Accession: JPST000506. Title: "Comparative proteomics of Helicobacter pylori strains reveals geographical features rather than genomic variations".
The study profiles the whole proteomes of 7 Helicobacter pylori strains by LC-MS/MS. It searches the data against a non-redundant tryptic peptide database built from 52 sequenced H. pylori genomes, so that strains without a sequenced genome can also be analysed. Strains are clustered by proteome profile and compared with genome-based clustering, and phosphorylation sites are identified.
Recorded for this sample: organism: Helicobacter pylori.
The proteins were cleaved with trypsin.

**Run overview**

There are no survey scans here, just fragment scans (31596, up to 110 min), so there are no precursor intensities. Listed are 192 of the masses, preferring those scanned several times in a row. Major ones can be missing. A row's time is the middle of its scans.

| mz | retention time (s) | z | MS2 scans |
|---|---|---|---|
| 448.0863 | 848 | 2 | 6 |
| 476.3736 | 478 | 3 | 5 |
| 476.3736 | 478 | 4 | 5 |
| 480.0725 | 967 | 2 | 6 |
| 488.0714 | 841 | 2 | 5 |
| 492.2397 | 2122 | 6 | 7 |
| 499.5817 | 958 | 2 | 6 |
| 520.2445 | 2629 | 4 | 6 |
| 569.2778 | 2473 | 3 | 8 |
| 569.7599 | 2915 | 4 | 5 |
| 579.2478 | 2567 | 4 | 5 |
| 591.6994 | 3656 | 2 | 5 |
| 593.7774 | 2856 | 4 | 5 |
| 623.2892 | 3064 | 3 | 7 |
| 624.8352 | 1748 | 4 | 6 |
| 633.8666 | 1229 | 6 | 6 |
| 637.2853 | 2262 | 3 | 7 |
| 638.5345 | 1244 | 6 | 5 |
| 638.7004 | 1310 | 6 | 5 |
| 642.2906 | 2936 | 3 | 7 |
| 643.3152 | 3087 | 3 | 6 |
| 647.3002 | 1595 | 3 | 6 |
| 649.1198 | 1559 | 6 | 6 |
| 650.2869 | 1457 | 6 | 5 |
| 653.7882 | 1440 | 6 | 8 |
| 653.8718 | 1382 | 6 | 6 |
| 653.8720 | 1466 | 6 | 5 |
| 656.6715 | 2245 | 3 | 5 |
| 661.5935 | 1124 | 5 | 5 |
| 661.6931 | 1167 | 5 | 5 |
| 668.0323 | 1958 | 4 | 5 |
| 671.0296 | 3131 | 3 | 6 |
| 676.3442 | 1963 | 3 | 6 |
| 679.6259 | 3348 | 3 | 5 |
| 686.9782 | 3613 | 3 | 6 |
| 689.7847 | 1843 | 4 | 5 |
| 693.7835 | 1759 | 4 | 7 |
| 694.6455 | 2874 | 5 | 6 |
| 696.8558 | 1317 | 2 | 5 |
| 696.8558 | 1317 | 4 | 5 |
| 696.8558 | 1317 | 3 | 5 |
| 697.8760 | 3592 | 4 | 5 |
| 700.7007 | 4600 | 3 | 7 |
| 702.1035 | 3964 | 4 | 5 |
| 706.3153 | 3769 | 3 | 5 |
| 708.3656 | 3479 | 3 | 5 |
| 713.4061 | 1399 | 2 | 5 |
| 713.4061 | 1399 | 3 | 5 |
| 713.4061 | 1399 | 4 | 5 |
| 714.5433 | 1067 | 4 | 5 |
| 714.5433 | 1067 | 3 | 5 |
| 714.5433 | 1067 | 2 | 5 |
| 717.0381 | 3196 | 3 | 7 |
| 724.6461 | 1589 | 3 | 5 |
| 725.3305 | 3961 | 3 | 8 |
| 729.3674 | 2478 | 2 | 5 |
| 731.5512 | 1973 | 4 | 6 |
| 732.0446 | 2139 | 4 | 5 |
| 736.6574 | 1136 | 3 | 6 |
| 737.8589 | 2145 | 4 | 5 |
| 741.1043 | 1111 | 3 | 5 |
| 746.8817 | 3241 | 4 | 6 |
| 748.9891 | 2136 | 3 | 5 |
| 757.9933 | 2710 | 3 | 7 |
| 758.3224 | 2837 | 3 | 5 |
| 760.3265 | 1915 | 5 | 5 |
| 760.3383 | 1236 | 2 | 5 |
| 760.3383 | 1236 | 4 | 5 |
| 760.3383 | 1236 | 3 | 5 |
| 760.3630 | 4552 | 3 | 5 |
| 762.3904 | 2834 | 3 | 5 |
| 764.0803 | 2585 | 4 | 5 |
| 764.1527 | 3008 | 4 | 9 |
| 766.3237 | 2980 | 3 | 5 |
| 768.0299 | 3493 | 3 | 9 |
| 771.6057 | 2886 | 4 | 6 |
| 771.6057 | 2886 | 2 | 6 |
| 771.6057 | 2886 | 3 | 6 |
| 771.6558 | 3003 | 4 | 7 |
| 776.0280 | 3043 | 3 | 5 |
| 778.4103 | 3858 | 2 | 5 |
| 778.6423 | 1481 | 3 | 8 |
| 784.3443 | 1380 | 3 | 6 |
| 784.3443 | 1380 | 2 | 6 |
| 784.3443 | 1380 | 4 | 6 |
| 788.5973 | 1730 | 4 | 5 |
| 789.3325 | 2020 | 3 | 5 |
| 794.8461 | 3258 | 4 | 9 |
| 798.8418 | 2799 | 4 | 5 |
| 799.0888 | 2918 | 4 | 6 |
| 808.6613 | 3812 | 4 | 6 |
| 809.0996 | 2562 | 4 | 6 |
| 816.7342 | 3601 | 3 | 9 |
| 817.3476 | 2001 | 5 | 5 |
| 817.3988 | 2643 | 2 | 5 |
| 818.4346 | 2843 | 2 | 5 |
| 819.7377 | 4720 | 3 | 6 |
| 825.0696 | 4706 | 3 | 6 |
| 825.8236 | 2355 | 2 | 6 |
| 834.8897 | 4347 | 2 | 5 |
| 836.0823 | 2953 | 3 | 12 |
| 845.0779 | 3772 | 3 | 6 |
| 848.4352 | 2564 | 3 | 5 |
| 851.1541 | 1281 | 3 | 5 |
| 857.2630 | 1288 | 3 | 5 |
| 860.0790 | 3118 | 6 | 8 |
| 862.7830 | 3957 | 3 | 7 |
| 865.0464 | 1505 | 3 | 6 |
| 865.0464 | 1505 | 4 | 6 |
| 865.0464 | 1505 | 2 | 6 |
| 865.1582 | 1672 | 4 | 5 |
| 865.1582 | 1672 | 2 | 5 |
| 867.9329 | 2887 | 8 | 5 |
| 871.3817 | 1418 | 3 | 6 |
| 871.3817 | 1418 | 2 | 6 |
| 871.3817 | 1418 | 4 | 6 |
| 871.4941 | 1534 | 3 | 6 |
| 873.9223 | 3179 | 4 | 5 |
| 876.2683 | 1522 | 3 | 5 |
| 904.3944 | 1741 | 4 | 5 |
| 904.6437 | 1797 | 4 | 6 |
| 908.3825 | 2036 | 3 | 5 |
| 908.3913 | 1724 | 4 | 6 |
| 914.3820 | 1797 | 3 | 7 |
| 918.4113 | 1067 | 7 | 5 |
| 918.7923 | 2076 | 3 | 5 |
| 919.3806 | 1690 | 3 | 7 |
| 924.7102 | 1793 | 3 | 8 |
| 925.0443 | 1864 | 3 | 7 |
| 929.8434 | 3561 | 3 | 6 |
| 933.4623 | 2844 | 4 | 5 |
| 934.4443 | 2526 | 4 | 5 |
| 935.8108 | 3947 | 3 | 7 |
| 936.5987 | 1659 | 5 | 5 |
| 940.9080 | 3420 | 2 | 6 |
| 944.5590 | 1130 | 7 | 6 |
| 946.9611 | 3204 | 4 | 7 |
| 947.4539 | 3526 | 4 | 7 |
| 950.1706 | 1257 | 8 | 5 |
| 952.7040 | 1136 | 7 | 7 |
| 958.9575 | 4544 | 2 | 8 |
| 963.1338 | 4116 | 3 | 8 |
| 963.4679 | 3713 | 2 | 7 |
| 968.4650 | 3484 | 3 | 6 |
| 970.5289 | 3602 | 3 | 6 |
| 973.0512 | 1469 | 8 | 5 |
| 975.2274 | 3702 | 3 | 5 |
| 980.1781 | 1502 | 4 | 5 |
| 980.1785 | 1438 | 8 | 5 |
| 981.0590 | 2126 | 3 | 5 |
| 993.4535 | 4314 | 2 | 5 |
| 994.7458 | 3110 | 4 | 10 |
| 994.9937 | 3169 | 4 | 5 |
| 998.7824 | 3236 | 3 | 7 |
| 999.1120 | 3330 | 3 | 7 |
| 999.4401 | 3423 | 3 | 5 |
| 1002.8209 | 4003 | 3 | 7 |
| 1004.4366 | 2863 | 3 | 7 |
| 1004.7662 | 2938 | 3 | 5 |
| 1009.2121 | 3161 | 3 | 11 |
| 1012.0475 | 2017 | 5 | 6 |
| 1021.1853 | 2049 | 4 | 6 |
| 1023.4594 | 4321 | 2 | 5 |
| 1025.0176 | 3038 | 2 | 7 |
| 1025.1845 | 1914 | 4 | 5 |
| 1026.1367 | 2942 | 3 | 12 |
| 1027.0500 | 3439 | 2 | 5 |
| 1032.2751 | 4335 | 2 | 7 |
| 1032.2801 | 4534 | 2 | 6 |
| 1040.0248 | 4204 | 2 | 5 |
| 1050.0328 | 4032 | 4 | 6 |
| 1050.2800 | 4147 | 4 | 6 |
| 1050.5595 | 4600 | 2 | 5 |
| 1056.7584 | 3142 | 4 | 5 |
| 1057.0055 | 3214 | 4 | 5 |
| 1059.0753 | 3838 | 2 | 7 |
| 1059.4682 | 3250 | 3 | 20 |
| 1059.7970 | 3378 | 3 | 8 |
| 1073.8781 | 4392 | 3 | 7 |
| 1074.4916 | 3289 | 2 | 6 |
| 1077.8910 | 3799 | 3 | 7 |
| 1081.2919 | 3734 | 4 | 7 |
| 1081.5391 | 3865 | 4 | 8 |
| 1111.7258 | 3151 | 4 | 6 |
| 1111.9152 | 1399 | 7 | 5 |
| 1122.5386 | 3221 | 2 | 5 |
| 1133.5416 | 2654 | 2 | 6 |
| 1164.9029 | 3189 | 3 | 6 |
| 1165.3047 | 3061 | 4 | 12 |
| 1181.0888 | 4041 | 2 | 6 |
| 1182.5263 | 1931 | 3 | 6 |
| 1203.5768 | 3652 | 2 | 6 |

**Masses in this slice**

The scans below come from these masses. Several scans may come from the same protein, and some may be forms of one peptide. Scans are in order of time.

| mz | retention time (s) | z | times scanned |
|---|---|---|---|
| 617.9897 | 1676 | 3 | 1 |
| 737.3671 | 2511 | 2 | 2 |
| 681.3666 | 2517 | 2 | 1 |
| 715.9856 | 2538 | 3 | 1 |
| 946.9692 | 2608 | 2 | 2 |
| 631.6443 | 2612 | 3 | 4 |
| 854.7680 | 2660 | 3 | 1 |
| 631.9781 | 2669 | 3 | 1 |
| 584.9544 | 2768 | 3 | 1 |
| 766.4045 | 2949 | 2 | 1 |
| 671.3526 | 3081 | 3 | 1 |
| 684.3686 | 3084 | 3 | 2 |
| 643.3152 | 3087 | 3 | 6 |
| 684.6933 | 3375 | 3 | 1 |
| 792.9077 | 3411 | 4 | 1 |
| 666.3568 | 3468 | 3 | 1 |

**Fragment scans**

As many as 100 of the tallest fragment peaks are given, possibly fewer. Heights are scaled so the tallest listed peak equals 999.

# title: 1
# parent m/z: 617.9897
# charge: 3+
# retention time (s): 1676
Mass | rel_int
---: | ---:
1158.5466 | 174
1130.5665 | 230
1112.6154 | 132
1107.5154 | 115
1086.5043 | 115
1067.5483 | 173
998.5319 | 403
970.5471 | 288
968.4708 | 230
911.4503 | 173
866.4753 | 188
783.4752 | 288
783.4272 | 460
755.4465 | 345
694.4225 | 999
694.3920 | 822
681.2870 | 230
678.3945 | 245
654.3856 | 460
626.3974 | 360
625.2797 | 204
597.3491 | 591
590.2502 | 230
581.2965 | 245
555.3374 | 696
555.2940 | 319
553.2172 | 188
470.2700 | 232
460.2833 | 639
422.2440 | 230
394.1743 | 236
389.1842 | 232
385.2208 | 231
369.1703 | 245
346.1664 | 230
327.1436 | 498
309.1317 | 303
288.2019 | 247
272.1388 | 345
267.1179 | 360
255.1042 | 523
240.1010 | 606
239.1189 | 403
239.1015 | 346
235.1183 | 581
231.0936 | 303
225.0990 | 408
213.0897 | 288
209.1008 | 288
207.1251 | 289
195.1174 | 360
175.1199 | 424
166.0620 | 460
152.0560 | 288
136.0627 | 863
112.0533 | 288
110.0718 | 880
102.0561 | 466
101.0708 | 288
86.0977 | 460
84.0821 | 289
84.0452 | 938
Sequences that fit:
1. DRIIGVETGGC[Carbamidomethyl]PHTAIR (high)
Annotated peaks:
imm(E-H2O): 84.05
imm(H): 110.07
y6+: 694.39
b5+: 555.34
y4+: 460.28
y5+: 597.35
b2-NH3+: 255.10
imm(E): 102.06
imm(L/I): 86.10
b6+: 654.39
b7+: 783.43
y1+: 175.12
b10+: 998.53
a6+: 626.40
b2+: 272.14
a7+: 755.45
y2+: 288.20
b3+: 385.22
y9+: 968.47
a11+: 1130.57
b8-H2O+: 866.48
b11+: 1158.55
y8+: 911.45

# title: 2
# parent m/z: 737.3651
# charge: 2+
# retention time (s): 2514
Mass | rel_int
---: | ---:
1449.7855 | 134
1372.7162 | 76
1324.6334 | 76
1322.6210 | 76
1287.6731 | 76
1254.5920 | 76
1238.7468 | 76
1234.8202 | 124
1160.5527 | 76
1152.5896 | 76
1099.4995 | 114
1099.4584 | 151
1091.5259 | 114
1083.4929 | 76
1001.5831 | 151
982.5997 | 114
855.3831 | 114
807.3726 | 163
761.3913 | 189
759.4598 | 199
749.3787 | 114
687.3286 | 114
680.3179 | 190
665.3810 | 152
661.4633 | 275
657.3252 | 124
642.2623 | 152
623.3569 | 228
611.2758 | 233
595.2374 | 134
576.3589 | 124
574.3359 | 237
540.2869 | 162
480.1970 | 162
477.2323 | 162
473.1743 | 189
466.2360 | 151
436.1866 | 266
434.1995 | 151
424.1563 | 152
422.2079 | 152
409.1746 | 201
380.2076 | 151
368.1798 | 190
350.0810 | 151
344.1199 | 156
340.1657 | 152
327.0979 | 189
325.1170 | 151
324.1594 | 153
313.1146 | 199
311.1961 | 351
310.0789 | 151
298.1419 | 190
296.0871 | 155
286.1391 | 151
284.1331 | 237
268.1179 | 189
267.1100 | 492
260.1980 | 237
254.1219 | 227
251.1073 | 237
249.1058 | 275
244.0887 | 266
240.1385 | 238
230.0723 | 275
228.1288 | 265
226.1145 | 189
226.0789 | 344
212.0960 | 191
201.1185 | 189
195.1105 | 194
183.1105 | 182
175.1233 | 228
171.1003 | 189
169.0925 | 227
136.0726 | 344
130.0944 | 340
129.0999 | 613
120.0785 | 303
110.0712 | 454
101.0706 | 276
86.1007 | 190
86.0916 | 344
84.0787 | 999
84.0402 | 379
Sequences that fit:
1. NDNEIENSLNALK (fairly high)
Annotated peaks:
imm(K-NH3): 84.08
y1-H2O+: 129.10
b2+: 230.07
y2+: 260.20
y7+: 759.46
y12++: 680.32
b3-NH3+: 327.10
b4+: 473.17
b3+: 344.12
y7++: 380.21
y9+: 1001.58

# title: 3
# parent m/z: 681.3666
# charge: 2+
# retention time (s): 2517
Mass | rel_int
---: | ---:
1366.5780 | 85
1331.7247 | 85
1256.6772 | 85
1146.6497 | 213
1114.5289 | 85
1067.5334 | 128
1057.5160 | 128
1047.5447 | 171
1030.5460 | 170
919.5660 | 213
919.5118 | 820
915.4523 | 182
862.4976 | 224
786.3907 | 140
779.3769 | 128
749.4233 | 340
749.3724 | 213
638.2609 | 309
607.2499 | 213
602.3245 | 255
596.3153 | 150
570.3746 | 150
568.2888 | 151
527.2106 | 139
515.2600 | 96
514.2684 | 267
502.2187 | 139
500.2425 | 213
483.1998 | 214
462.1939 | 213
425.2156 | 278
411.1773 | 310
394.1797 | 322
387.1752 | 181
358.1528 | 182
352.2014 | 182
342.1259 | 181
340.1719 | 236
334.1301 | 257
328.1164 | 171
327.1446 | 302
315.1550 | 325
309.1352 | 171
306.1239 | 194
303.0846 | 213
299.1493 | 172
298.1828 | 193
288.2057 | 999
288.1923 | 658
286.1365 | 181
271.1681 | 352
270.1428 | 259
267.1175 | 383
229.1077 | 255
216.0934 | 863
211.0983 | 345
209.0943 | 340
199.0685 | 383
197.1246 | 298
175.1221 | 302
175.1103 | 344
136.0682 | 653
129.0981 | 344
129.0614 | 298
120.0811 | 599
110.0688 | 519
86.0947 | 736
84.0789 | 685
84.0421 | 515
Sequences that fit:
1. TNVQGLFAAGDIR (high)
Annotated peaks:
y2+: 288.21
b2+: 216.09
y9+: 919.51
imm(L/I): 86.09
imm(F): 120.08
imm(Q-NH3): 84.04
b2-NH3+: 199.07
y2-NH3+: 271.17
b3+: 315.16
y1+: 175.12
b4-H2O+: 425.22
y5-NH3+: 514.27
y6+: 602.32
y8+: 862.50
b5+: 500.24
y7+: 749.37
y11+: 1146.65
GDI internal: 286.14
y10+: 1047.54
y10-NH3+: 1030.55
b6-NH3+: 596.32
b11-NH3+: 1057.52
y10-H2O++: 515.26

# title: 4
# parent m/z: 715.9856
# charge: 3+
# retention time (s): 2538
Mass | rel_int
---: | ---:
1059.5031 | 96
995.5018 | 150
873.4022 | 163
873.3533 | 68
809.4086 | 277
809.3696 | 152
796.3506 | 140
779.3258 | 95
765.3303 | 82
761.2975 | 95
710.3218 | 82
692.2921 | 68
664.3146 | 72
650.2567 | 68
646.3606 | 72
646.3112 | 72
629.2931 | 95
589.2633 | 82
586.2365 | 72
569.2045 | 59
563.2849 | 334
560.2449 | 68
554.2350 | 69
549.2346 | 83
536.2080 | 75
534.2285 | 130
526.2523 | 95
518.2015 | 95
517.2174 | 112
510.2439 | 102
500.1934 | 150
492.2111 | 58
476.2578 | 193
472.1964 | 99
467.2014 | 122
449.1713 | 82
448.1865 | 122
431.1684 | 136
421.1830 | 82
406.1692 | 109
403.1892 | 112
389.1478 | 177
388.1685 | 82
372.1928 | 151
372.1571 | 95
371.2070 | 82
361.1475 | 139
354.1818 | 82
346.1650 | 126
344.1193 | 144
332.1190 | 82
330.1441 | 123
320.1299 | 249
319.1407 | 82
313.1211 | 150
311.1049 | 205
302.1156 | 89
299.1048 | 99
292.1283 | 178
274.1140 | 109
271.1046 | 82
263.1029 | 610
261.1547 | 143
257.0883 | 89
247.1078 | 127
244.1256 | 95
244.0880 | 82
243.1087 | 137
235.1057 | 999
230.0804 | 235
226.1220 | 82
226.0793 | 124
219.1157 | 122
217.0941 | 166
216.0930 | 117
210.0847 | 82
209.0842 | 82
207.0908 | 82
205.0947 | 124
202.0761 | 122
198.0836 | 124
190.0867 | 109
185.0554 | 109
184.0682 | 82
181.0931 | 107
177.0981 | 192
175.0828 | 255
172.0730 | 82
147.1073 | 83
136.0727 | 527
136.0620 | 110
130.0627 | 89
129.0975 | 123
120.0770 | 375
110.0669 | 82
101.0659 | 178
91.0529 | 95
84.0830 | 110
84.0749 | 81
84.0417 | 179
Sequences that fit:
1. DFGFSNQYQSVYM[Oxidation]SSQNK (high)
Annotated peaks:
a2+: 235.11
b2+: 263.10
y5+: 563.28
b3+: 320.13
y4+: 476.26
a3+: 292.13
y3-NH3+: 372.19
y9-CH4SO+: 995.50
y2+: 261.15
b7+: 796.35
SNQ internal: 330.14
b4+: 467.20
imm(K-NH3): 84.08
y9+: 1059.50
y2-NH3+: 244.13
b7-NH3+: 779.33
b3-H2O+: 302.12
y1+: 147.11
y6+: 710.32
y3-H2O+: 371.21
b4-H2O+: 449.17
b5-H2O+: 536.21
b5+: 554.24
b6-H2O+: 650.26
y6-H2O+: 692.29
y7+: 873.35

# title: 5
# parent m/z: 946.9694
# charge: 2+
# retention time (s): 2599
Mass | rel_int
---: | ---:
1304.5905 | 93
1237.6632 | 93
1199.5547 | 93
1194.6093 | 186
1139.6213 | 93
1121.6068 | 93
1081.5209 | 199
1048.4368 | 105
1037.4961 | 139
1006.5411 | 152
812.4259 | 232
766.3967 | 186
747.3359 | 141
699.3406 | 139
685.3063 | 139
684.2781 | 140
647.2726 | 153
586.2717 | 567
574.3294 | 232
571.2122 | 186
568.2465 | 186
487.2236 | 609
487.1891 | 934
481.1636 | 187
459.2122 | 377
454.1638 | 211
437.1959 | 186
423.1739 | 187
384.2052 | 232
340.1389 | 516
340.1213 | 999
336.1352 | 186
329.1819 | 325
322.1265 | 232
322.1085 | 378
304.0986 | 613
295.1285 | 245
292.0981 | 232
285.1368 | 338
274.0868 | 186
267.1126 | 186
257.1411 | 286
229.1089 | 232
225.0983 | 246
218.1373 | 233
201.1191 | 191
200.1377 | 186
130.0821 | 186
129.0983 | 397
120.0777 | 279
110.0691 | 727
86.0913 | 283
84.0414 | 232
Sequences that fit:
1. DSHFVILAEDGNTFEAK (fairly high)
Annotated peaks:
b3+: 340.12
b4+: 487.19
imm(H): 110.07
b5+: 586.27
b3-H2O+: 322.11
y3-H2O+: 329.18
HFV internal: 384.21
b7+: 812.43
y10+: 1081.52
y2-NH3+: 201.12
y1-NH3+: 130.08
y2-H2O+: 200.14
b5-H2O+: 568.25
y7+: 766.40
y11+: 1194.61
b6+: 699.34

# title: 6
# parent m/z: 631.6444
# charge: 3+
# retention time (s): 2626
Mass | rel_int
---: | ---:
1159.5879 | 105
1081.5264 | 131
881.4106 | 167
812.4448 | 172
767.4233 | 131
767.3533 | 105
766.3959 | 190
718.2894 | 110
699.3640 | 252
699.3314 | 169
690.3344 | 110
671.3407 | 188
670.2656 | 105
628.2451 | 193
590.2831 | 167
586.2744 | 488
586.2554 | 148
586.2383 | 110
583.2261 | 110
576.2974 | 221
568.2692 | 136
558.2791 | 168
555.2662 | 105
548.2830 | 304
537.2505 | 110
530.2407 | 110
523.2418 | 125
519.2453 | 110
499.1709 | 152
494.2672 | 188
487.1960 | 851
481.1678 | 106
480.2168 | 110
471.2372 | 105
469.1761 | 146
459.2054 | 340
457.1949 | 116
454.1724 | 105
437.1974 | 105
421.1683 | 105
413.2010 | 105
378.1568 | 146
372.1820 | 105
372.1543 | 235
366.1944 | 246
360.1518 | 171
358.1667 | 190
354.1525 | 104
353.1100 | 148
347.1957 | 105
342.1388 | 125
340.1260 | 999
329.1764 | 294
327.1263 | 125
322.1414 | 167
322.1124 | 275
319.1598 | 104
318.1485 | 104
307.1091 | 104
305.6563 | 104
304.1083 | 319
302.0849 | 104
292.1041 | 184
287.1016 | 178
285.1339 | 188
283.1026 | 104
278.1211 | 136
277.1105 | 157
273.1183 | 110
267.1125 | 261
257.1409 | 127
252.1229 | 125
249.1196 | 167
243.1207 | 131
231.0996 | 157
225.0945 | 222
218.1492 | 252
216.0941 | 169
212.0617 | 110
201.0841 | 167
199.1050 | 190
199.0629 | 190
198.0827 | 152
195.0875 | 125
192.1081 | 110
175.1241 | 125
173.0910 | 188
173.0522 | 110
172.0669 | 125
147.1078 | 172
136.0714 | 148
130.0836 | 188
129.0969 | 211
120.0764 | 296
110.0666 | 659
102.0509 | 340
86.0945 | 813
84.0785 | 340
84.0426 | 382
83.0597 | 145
Same neutral mass as scan 5, in a different charge state and at about the same time. Recurring here: scan 5's b3+, b4+, b6+, b7+, y7+ and y10+.
Sequences that fit:
1. DSHFVILAEDGNTFEAK (high)
Annotated peaks:
b3+: 340.13
b4+: 487.20
imm(L/I): 86.09
imm(E-H2O): 84.04
imm(K-NH3): 84.08
a4+: 459.21
y3-H2O+: 329.18
b3-H2O+: 322.11
y2+: 218.15
y7+: 766.40
y1-NH3+: 130.08
y4+: 494.27
DGN internal: 287.10
y1+: 147.11
b7+: 812.44
b6+: 699.33
y8+: 881.41
b5+: 586.26
b4-H2O+: 469.18
b5-H2O+: 568.27
y10+: 1081.53
GNT internal: 273.12
SHFV internal: 471.24
y3+: 347.20
b10-H2O++: 555.27

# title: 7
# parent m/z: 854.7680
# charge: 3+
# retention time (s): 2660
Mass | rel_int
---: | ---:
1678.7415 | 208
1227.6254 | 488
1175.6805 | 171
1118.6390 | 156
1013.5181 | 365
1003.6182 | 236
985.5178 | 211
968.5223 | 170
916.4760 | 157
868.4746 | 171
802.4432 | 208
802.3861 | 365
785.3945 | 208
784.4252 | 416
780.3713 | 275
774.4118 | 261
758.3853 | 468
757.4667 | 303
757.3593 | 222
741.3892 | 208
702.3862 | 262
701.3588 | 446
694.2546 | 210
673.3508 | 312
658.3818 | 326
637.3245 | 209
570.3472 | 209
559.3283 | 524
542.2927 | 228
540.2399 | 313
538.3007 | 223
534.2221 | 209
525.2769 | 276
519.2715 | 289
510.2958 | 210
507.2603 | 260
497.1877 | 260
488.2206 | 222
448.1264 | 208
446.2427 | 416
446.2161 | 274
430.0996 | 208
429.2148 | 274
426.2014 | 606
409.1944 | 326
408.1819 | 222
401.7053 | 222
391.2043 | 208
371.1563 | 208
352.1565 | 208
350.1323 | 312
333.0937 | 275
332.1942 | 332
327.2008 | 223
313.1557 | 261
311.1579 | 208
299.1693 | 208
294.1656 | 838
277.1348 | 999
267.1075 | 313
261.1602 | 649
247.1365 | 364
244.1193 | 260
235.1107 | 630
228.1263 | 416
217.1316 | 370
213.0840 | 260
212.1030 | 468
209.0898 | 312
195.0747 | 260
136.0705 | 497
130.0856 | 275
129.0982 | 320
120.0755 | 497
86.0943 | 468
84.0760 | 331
Sequences that fit:
1. HRPFYTPNVDC[Carbamidomethyl]GDFVVVINANK (high)
Annotated peaks:
b2-NH3+: 277.13
b2+: 294.17
y2+: 261.16
PNVD internal: 426.20
y5+: 559.33
b10+: 1227.63
imm(L/I): 86.09
b5+: 701.36
y4+: 446.24
b6-H2O+: 784.43
b6+: 802.39
b8+: 1013.52
y3+: 332.19
y6+: 658.38
y7+: 757.47
y1-NH3+: 130.09
DC[Carbamidomethyl]G internal: 333.09
b13++: 780.37
y4-NH3+: 429.21
TPN internal: 313.16
a6+: 774.41
b8++: 507.26
y9+: 1003.62
y5-NH3+: 542.29
b4+: 538.30
b6++: 401.71
a8+: 985.52
a4+: 510.30
DC[Carbamidomethyl]GD internal: 448.13
b6-NH3+: 785.39
y11+: 1175.68
y10+: 1118.64

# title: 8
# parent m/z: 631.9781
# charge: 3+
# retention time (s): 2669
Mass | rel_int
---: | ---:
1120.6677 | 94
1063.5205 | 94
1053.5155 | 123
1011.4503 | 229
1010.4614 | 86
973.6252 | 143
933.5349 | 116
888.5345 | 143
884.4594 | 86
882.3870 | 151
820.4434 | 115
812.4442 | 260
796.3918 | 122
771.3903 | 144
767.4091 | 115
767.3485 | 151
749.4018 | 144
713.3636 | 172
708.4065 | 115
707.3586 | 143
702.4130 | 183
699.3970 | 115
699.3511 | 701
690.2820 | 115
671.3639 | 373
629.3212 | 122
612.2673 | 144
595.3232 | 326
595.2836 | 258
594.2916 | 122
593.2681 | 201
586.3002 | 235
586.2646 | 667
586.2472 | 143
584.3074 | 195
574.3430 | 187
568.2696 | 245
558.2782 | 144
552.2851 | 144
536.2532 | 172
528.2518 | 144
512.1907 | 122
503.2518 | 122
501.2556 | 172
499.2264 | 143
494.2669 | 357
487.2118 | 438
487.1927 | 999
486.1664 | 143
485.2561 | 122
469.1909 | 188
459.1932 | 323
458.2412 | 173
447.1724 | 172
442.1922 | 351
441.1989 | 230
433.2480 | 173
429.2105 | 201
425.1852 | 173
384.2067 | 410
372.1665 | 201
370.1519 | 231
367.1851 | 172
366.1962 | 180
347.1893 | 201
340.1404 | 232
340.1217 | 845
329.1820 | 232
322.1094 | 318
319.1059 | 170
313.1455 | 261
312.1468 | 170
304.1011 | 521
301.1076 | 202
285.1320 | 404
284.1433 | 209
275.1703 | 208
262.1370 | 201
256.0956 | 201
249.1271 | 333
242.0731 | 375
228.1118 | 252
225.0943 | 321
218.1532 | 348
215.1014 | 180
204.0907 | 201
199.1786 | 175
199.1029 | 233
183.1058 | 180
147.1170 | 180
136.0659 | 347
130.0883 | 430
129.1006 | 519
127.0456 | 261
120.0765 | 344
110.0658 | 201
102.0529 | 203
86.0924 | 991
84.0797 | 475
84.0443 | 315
Against scan 5, the neutral mass is about 0.99 Da heavier. Recurring here: that scan's b3+, b4+, b5+, b6+ and b7+.
Sequences that fit:
1. DSHFVILAEDGN[Deamidated]TFEAK (fairly high)
2. DSHFVILAEDGNTFEAK with an M+1 precursor (very low)
Either deamidation, or the instrument picked a heavier isotope.
Annotated peaks (first sequence):
b4+: 487.19
b3+: 340.12
b6+: 699.35
b5+: 586.26
y1-H2O+: 129.10
imm(K-NH3): 84.08
y1-NH3+: 130.09
HFV internal: 384.21
a6+: 671.36
y4+: 494.27
y2+: 218.15
y5+: 595.32
b3-H2O+: 322.11
imm(E-H2O): 84.04
b7+: 812.44
b5-H2O+: 568.27
y3-H2O+: 329.18
y9+: 1011.45
imm(E): 102.05
y3+: 347.19
SHF internal: 372.17
b4-H2O+: 469.19
y1+: 147.12
b8-H2O++: 433.25
y8+: 882.39
y7+: 767.35
a5+: 558.28

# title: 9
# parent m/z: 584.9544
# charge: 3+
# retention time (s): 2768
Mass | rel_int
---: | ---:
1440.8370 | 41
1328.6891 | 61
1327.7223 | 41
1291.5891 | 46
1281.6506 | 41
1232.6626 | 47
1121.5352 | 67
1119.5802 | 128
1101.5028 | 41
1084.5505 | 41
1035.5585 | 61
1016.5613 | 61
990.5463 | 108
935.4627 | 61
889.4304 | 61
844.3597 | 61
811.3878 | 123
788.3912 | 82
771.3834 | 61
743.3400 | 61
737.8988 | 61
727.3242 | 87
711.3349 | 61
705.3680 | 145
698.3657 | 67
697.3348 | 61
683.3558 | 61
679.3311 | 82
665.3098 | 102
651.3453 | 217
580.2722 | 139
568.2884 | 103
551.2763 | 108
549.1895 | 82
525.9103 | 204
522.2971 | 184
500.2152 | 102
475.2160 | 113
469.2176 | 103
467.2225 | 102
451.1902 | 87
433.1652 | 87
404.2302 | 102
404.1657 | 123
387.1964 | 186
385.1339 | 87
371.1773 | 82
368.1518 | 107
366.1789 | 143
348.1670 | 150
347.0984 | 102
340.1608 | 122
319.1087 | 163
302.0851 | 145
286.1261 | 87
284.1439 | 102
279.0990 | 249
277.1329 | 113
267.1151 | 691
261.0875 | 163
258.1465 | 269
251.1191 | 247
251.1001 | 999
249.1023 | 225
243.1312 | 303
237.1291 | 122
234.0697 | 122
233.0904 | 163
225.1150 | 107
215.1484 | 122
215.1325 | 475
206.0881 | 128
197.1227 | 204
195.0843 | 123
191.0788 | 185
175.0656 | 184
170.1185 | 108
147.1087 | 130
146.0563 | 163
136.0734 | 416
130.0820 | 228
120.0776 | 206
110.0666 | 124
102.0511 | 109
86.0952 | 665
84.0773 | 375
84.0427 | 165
Sequences that fit:
1. DYEILETTHEVFEK (high)
Annotated peaks:
a2+: 251.10
imm(L/I): 86.10
imm(Y): 136.07
y2-H2O+: 258.15
b2+: 279.10
y1-NH3+: 130.08
y5+: 651.35
y4+: 522.30
imm(E-H2O): 84.04
b2-H2O+: 261.09
HEV-H2O internal: 348.17
HEV internal: 366.18
y1+: 147.11
y9+: 1119.58
TTH internal: 340.16
y9-H2O++: 551.28
THEV internal: 467.22
y6+: 788.39
y12++: 737.90
y6-NH3+: 771.38
y7+: 889.43
y11-NH3+: 1328.69
y10+: 1232.66
y9-H2O+: 1101.50
y11-H2O+: 1327.72

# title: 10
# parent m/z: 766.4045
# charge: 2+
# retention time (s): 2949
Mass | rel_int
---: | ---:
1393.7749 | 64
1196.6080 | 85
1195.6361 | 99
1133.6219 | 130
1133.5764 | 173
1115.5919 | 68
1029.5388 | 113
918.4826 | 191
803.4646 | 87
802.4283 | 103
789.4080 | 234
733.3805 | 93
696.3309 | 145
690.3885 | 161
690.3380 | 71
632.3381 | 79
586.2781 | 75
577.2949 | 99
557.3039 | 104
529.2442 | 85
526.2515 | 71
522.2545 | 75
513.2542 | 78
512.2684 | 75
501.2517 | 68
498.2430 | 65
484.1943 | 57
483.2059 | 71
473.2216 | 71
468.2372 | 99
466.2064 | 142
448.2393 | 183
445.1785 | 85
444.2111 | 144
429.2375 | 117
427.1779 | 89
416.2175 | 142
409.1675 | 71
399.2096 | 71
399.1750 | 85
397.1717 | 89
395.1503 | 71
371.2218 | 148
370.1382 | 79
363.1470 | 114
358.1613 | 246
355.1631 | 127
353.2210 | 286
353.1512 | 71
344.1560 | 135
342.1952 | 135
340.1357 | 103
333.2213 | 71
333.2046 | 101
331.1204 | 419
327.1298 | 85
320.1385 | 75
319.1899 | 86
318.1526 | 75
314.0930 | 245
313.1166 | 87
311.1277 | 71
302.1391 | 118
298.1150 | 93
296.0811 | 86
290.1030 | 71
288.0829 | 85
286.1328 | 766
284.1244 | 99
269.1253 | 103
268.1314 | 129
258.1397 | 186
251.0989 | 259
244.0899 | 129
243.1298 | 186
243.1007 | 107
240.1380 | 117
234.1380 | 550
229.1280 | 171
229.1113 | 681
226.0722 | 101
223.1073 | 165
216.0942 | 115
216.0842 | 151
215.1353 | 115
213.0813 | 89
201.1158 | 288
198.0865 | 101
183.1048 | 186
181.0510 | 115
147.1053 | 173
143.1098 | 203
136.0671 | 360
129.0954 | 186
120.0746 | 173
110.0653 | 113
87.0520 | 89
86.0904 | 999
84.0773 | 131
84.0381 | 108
Sequences that fit:
1. IDGISQDILEDVSK (high)
Annotated peaks:
b3+: 286.13
b2+: 229.11
y2+: 234.14
a2+: 201.12
LED internal: 358.16
y8+: 918.48
a3+: 258.14
y4+: 448.24
y10+: 1133.58
y6+: 690.39
ISQD internal: 444.21
b3-H2O+: 268.13
DVS internal: 302.14
y9-NH3+: 1029.54
y5+: 577.29
DVS-H2O internal: 284.12
b5-H2O+: 468.24
y7+: 803.46
y3+: 333.22
b4+: 399.21
y10-H2O+: 1115.59

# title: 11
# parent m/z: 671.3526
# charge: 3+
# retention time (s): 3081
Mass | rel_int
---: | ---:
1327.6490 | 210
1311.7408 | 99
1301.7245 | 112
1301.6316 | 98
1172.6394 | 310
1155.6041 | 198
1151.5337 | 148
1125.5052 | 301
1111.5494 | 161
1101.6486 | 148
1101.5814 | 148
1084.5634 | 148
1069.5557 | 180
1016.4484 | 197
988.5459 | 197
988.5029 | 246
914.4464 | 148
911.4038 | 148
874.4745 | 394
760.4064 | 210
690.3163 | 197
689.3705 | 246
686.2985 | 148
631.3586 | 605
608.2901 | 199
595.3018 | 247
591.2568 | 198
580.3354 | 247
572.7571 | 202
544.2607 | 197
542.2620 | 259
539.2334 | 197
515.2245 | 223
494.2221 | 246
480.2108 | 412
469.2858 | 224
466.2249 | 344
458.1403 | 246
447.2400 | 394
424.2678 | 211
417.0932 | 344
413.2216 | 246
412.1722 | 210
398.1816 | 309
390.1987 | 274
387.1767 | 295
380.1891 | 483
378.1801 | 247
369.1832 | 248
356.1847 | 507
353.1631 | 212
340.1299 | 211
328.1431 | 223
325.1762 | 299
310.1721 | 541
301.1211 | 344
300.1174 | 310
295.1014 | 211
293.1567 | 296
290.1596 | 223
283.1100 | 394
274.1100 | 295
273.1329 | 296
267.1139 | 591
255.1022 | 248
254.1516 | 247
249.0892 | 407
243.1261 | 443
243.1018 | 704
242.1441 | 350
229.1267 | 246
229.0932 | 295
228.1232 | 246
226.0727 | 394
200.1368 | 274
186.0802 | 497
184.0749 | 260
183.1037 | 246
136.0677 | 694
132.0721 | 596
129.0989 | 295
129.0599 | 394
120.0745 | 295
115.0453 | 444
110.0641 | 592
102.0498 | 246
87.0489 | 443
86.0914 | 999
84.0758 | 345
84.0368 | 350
Sequences that fit:
1. NQIGANIEALNNALEHYK (high)
Annotated peaks:
b2+: 243.10
y2+: 310.17
b3+: 356.18
y3+: 447.24
y7+: 874.47
b5-H2O+: 466.22
y10+: 1172.64
y2-NH3+: 293.16
y9-H2O++: 542.26
b4+: 413.22
y5+: 689.37
y8+: 988.50
y6+: 760.41
y10-NH3+: 1155.60
y9-NH3+: 1084.56
y9+: 1101.58
y11+: 1301.63

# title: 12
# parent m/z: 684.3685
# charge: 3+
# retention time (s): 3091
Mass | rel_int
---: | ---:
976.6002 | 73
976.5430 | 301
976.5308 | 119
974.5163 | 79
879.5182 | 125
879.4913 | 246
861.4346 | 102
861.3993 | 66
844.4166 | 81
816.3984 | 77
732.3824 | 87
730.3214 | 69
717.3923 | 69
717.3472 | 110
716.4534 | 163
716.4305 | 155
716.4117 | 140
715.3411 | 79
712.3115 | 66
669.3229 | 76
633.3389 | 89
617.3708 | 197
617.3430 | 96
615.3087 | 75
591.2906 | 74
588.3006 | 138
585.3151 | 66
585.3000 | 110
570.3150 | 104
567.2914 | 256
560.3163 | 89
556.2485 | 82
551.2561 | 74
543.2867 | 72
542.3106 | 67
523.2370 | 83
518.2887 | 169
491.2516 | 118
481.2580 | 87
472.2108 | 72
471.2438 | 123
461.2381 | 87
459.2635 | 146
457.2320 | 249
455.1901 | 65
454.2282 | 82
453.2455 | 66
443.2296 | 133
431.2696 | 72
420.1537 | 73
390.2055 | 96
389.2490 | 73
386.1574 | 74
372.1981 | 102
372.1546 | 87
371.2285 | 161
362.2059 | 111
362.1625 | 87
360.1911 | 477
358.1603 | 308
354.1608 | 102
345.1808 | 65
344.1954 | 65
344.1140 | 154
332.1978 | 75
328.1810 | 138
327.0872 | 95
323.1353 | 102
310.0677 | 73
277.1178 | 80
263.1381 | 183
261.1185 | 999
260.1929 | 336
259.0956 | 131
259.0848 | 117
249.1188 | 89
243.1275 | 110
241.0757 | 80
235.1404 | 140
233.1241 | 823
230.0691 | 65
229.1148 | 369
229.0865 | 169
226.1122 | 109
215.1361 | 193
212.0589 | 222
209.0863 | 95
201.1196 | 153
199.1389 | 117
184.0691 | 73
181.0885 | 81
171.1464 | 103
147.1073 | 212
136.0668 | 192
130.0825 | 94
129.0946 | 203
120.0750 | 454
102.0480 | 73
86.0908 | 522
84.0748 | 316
Sequences that fit:
1. NNDKIEFLTPYVVEEIK (high)
Annotated peaks:
PYV internal: 360.19
y2+: 260.19
VEE internal: 358.16
b5-H2O+: 567.29
VVEE internal: 457.23
y7+: 879.49
b2-NH3+: 212.06
y1+: 147.11
b2+: 229.09
y4+: 518.29
y3-H2O+: 371.23
b3+: 344.11
y6+: 716.41
VVE internal: 328.18
PYVVE internal: 588.30
VEEI internal: 471.24
y8+: 976.53
EFLT internal: 491.25
FLT internal: 362.21
b5+: 585.30
PYVVEE internal: 717.35
y7-H2O+: 861.43
y3-NH3+: 372.20
y5+: 617.34
b3-NH3+: 327.09
y1-NH3+: 130.08
TPYV internal: 461.24
TPY internal: 362.16
b7-NH3+: 844.42
b8+: 974.52
y3+: 389.25
b4+: 472.21
b7+: 861.40
FLT-H2O internal: 344.20
b4-NH3+: 455.19

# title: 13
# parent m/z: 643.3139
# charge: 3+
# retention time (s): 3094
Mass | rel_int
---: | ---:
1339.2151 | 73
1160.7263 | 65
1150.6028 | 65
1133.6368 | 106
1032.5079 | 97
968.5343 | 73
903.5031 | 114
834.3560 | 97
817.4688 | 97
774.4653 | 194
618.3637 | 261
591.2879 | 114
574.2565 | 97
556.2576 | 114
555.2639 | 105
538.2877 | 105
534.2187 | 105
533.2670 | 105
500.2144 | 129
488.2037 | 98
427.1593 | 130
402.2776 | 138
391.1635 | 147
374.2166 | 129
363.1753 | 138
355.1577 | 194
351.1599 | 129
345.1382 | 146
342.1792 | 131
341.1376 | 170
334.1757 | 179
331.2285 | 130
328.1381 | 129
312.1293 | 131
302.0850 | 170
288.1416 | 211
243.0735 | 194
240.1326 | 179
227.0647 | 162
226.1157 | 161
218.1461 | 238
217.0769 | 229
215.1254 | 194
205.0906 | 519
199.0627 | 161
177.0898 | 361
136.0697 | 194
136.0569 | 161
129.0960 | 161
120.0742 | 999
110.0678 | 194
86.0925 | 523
Sequences that fit:
1. GFGFVEMQEEGVSEAIAK (fairly high)
Annotated peaks:
b2+: 205.09
y6+: 618.36
y2+: 218.15
y8+: 774.47
b4-H2O+: 391.16
y4+: 402.28
y3+: 331.23
y9+: 903.50
y10+: 1032.51

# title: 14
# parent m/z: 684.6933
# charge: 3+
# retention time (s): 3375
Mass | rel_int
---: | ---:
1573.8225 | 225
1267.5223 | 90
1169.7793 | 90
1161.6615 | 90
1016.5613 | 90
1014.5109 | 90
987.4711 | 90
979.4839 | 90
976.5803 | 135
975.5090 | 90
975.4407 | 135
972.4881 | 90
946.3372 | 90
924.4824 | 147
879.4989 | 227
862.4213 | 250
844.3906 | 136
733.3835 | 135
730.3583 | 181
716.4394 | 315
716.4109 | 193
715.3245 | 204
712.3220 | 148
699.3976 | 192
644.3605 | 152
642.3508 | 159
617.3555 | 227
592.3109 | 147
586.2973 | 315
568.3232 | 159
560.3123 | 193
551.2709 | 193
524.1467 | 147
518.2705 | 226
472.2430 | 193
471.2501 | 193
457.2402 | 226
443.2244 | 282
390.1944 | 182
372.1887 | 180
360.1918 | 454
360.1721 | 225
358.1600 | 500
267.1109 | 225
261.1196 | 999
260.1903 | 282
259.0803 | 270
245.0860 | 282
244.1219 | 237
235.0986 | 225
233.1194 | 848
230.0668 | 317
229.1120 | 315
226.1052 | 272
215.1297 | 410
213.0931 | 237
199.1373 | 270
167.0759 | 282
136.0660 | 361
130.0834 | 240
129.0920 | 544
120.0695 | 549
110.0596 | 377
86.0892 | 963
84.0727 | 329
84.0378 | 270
Compared with scan 12, the neutral mass is about 0.97 Da heavier. The peaks in common include that scan's y2+, y5+, y6+ and y7+. Shifted by that mass: that scan's b8+ to 975.51.
Sequences that fit:
1. N[Deamidated]NDKIEFLTPYVVEEIK (medium)
2. NN[Deamidated]DKIEFLTPYVVEEIK (very low)
Positional isomers that this scan does not fully resolve.
Annotated peaks (first sequence):
b6++: 358.16
b5+: 586.30
y2+: 260.19
b7+: 862.42
y1-NH3+: 130.08
y5+: 617.36
y7+: 879.50
y4+: 518.27
b6+: 715.32
y6+: 716.41
y6-NH3+: 699.40
b7-H2O+: 844.39
b8+: 975.51

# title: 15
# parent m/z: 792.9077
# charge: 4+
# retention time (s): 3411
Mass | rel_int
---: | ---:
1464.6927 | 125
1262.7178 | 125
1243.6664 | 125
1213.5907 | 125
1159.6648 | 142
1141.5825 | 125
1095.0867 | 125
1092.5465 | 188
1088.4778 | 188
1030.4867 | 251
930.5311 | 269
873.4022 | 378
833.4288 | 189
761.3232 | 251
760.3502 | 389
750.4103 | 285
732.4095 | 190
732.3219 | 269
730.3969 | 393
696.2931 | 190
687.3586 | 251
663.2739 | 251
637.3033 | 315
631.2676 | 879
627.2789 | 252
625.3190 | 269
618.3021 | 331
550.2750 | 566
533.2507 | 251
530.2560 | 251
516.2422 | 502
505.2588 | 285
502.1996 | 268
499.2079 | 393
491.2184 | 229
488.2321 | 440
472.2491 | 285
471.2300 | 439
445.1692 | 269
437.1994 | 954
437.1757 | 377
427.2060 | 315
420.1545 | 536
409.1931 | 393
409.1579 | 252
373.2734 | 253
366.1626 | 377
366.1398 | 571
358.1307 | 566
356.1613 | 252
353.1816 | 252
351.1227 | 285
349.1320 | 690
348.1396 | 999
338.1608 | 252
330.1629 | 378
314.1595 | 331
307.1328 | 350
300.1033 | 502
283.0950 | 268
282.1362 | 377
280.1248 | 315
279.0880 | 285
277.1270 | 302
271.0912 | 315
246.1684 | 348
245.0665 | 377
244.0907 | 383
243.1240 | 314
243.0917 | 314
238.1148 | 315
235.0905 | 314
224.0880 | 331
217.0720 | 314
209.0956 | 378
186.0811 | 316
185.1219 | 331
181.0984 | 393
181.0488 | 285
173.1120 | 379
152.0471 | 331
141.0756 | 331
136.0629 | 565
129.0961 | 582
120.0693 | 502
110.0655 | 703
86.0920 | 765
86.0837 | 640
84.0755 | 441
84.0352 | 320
Sequences that fit:
1. NNHAISLTPPSAYDEIGQMQASINENILK (fairly high)
Annotated peaks:
b3-H2O+: 348.14
b4+: 437.20
PPSAYD internal: 631.27
b3-NH3+: 349.13
b5+: 550.28
b4-NH3+: 420.15
PPSAY internal: 516.24
a4+: 409.19
y6+: 730.40
b3+: 366.16
SAYD internal: 437.18
b6+: 637.30
b7+: 750.41
b14-H2O++: 732.32
y8+: 930.53
y3+: 373.27
a3+: 338.16
PPSA internal: 353.18
b5-NH3+: 533.25
PSAYDE internal: 663.27
b8-H2O+: 833.43
y11-NH3+: 1243.67
b14-NH3+: 1464.69

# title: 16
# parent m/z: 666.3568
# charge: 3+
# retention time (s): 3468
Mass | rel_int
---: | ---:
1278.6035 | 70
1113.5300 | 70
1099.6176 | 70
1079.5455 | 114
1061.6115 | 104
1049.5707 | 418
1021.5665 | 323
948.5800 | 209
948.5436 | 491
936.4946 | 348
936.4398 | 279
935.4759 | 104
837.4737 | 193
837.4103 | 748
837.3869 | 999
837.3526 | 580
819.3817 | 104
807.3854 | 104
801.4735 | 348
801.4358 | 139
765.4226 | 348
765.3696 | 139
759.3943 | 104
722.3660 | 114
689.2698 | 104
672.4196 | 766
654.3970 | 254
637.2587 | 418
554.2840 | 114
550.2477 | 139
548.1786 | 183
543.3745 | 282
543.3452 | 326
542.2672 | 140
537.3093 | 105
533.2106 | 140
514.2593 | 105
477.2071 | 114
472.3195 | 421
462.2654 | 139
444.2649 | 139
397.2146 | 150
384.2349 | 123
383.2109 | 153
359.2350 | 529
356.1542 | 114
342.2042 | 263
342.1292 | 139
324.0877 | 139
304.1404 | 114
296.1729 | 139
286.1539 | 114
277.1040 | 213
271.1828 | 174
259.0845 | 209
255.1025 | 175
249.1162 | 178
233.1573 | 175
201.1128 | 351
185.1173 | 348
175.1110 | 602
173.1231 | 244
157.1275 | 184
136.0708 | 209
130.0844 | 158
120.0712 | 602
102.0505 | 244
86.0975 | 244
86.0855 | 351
Sequences that fit:
1. SISRDYDVLFEEAIALR (high)
Annotated peaks:
b7+: 837.39
y6+: 672.42
y3+: 359.24
y8+: 948.54
y4+: 472.32
b9+: 1049.57
y5+: 543.37
b8+: 936.44
y3-NH3+: 342.20
y6-H2O+: 654.40
imm(L/I): 86.10
a2+: 173.12
y2-NH3+: 271.18
b5-NH3+: 542.27
b4+: 444.26
y7+: 801.44
b6+: 722.37
FEEA internal: 477.21
b7-H2O+: 819.38
y9+: 1061.61

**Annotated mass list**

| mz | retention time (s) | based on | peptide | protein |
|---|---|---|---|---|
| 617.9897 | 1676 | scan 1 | DRIIGVETGGC[Carbamidomethyl]PHTAIR | ureG |
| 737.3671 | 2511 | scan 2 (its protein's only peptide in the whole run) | NDNEIENSLNALK | bioA (rests on one peptide) |
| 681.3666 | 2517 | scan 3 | TNVQGLFAAGDIR | trxB |
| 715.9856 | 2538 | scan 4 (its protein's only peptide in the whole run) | DFGFSNQYQSVYM[Oxidation]SSQNK | TonB-dependent receptor family protein (A0A7K1P0Z6) (rests on one peptide) |
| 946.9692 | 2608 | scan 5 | DSHFVILAEDGNTFEAK | a variant or close relative of trxB |
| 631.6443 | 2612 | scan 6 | DSHFVILAEDGNTFEAK | a variant or close relative of trxB |
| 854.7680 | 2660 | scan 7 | HRPFYTPNVDC[Carbamidomethyl]GDFVVVINANK | rplM |
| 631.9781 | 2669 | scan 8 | DSHFVILAEDGN[Deamidated]TFEAK | a variant or close relative of trxB |
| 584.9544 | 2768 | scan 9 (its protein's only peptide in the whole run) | DYEILETTHEVFEK | asd (rests on one peptide) |
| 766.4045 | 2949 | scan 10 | IDGISQDILEDVSK | Methyl-accepting chemotaxis protein (TlpA) (A0A6F8EBP9) |
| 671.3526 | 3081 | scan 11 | NQIGANIEALNNALEHYK | Methyl-accepting chemotaxis protein (TlpA) (A0A6F8EBP9) |
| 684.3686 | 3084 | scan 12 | NNDKIEFLTPYVVEEIK | trxB |
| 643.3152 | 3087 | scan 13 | GFGFVEMQEEGVSEAIAK | RNA-binding protein (A0A083YF93) |
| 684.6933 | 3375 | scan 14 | N[Deamidated]NDKIEFLTPYVVEEIK (site uncertain) | trxB |
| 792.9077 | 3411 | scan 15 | NNHAISLTPPSAYDEIGQMQASINENILK | Methyl-accepting chemotaxis protein (TlpA) (A0A6F8EBP9) |
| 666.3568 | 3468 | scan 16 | SISRDYDVLFEEAIALR | 26 kDa antigen (Q93SI8) |

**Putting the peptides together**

- Scans 3, 5, 6, 8, 12 and 14: 3 peptides of Thioredoxin reductase (trxB, P56431) or of its close relatives.
- Scans 10, 11 and 15: 3 peptides of Methyl-accepting chemotaxis protein (TlpA) (A0A6F8EBP9). These scans cover residues 287-315, 371-388 and 596-609 of its 612 residues.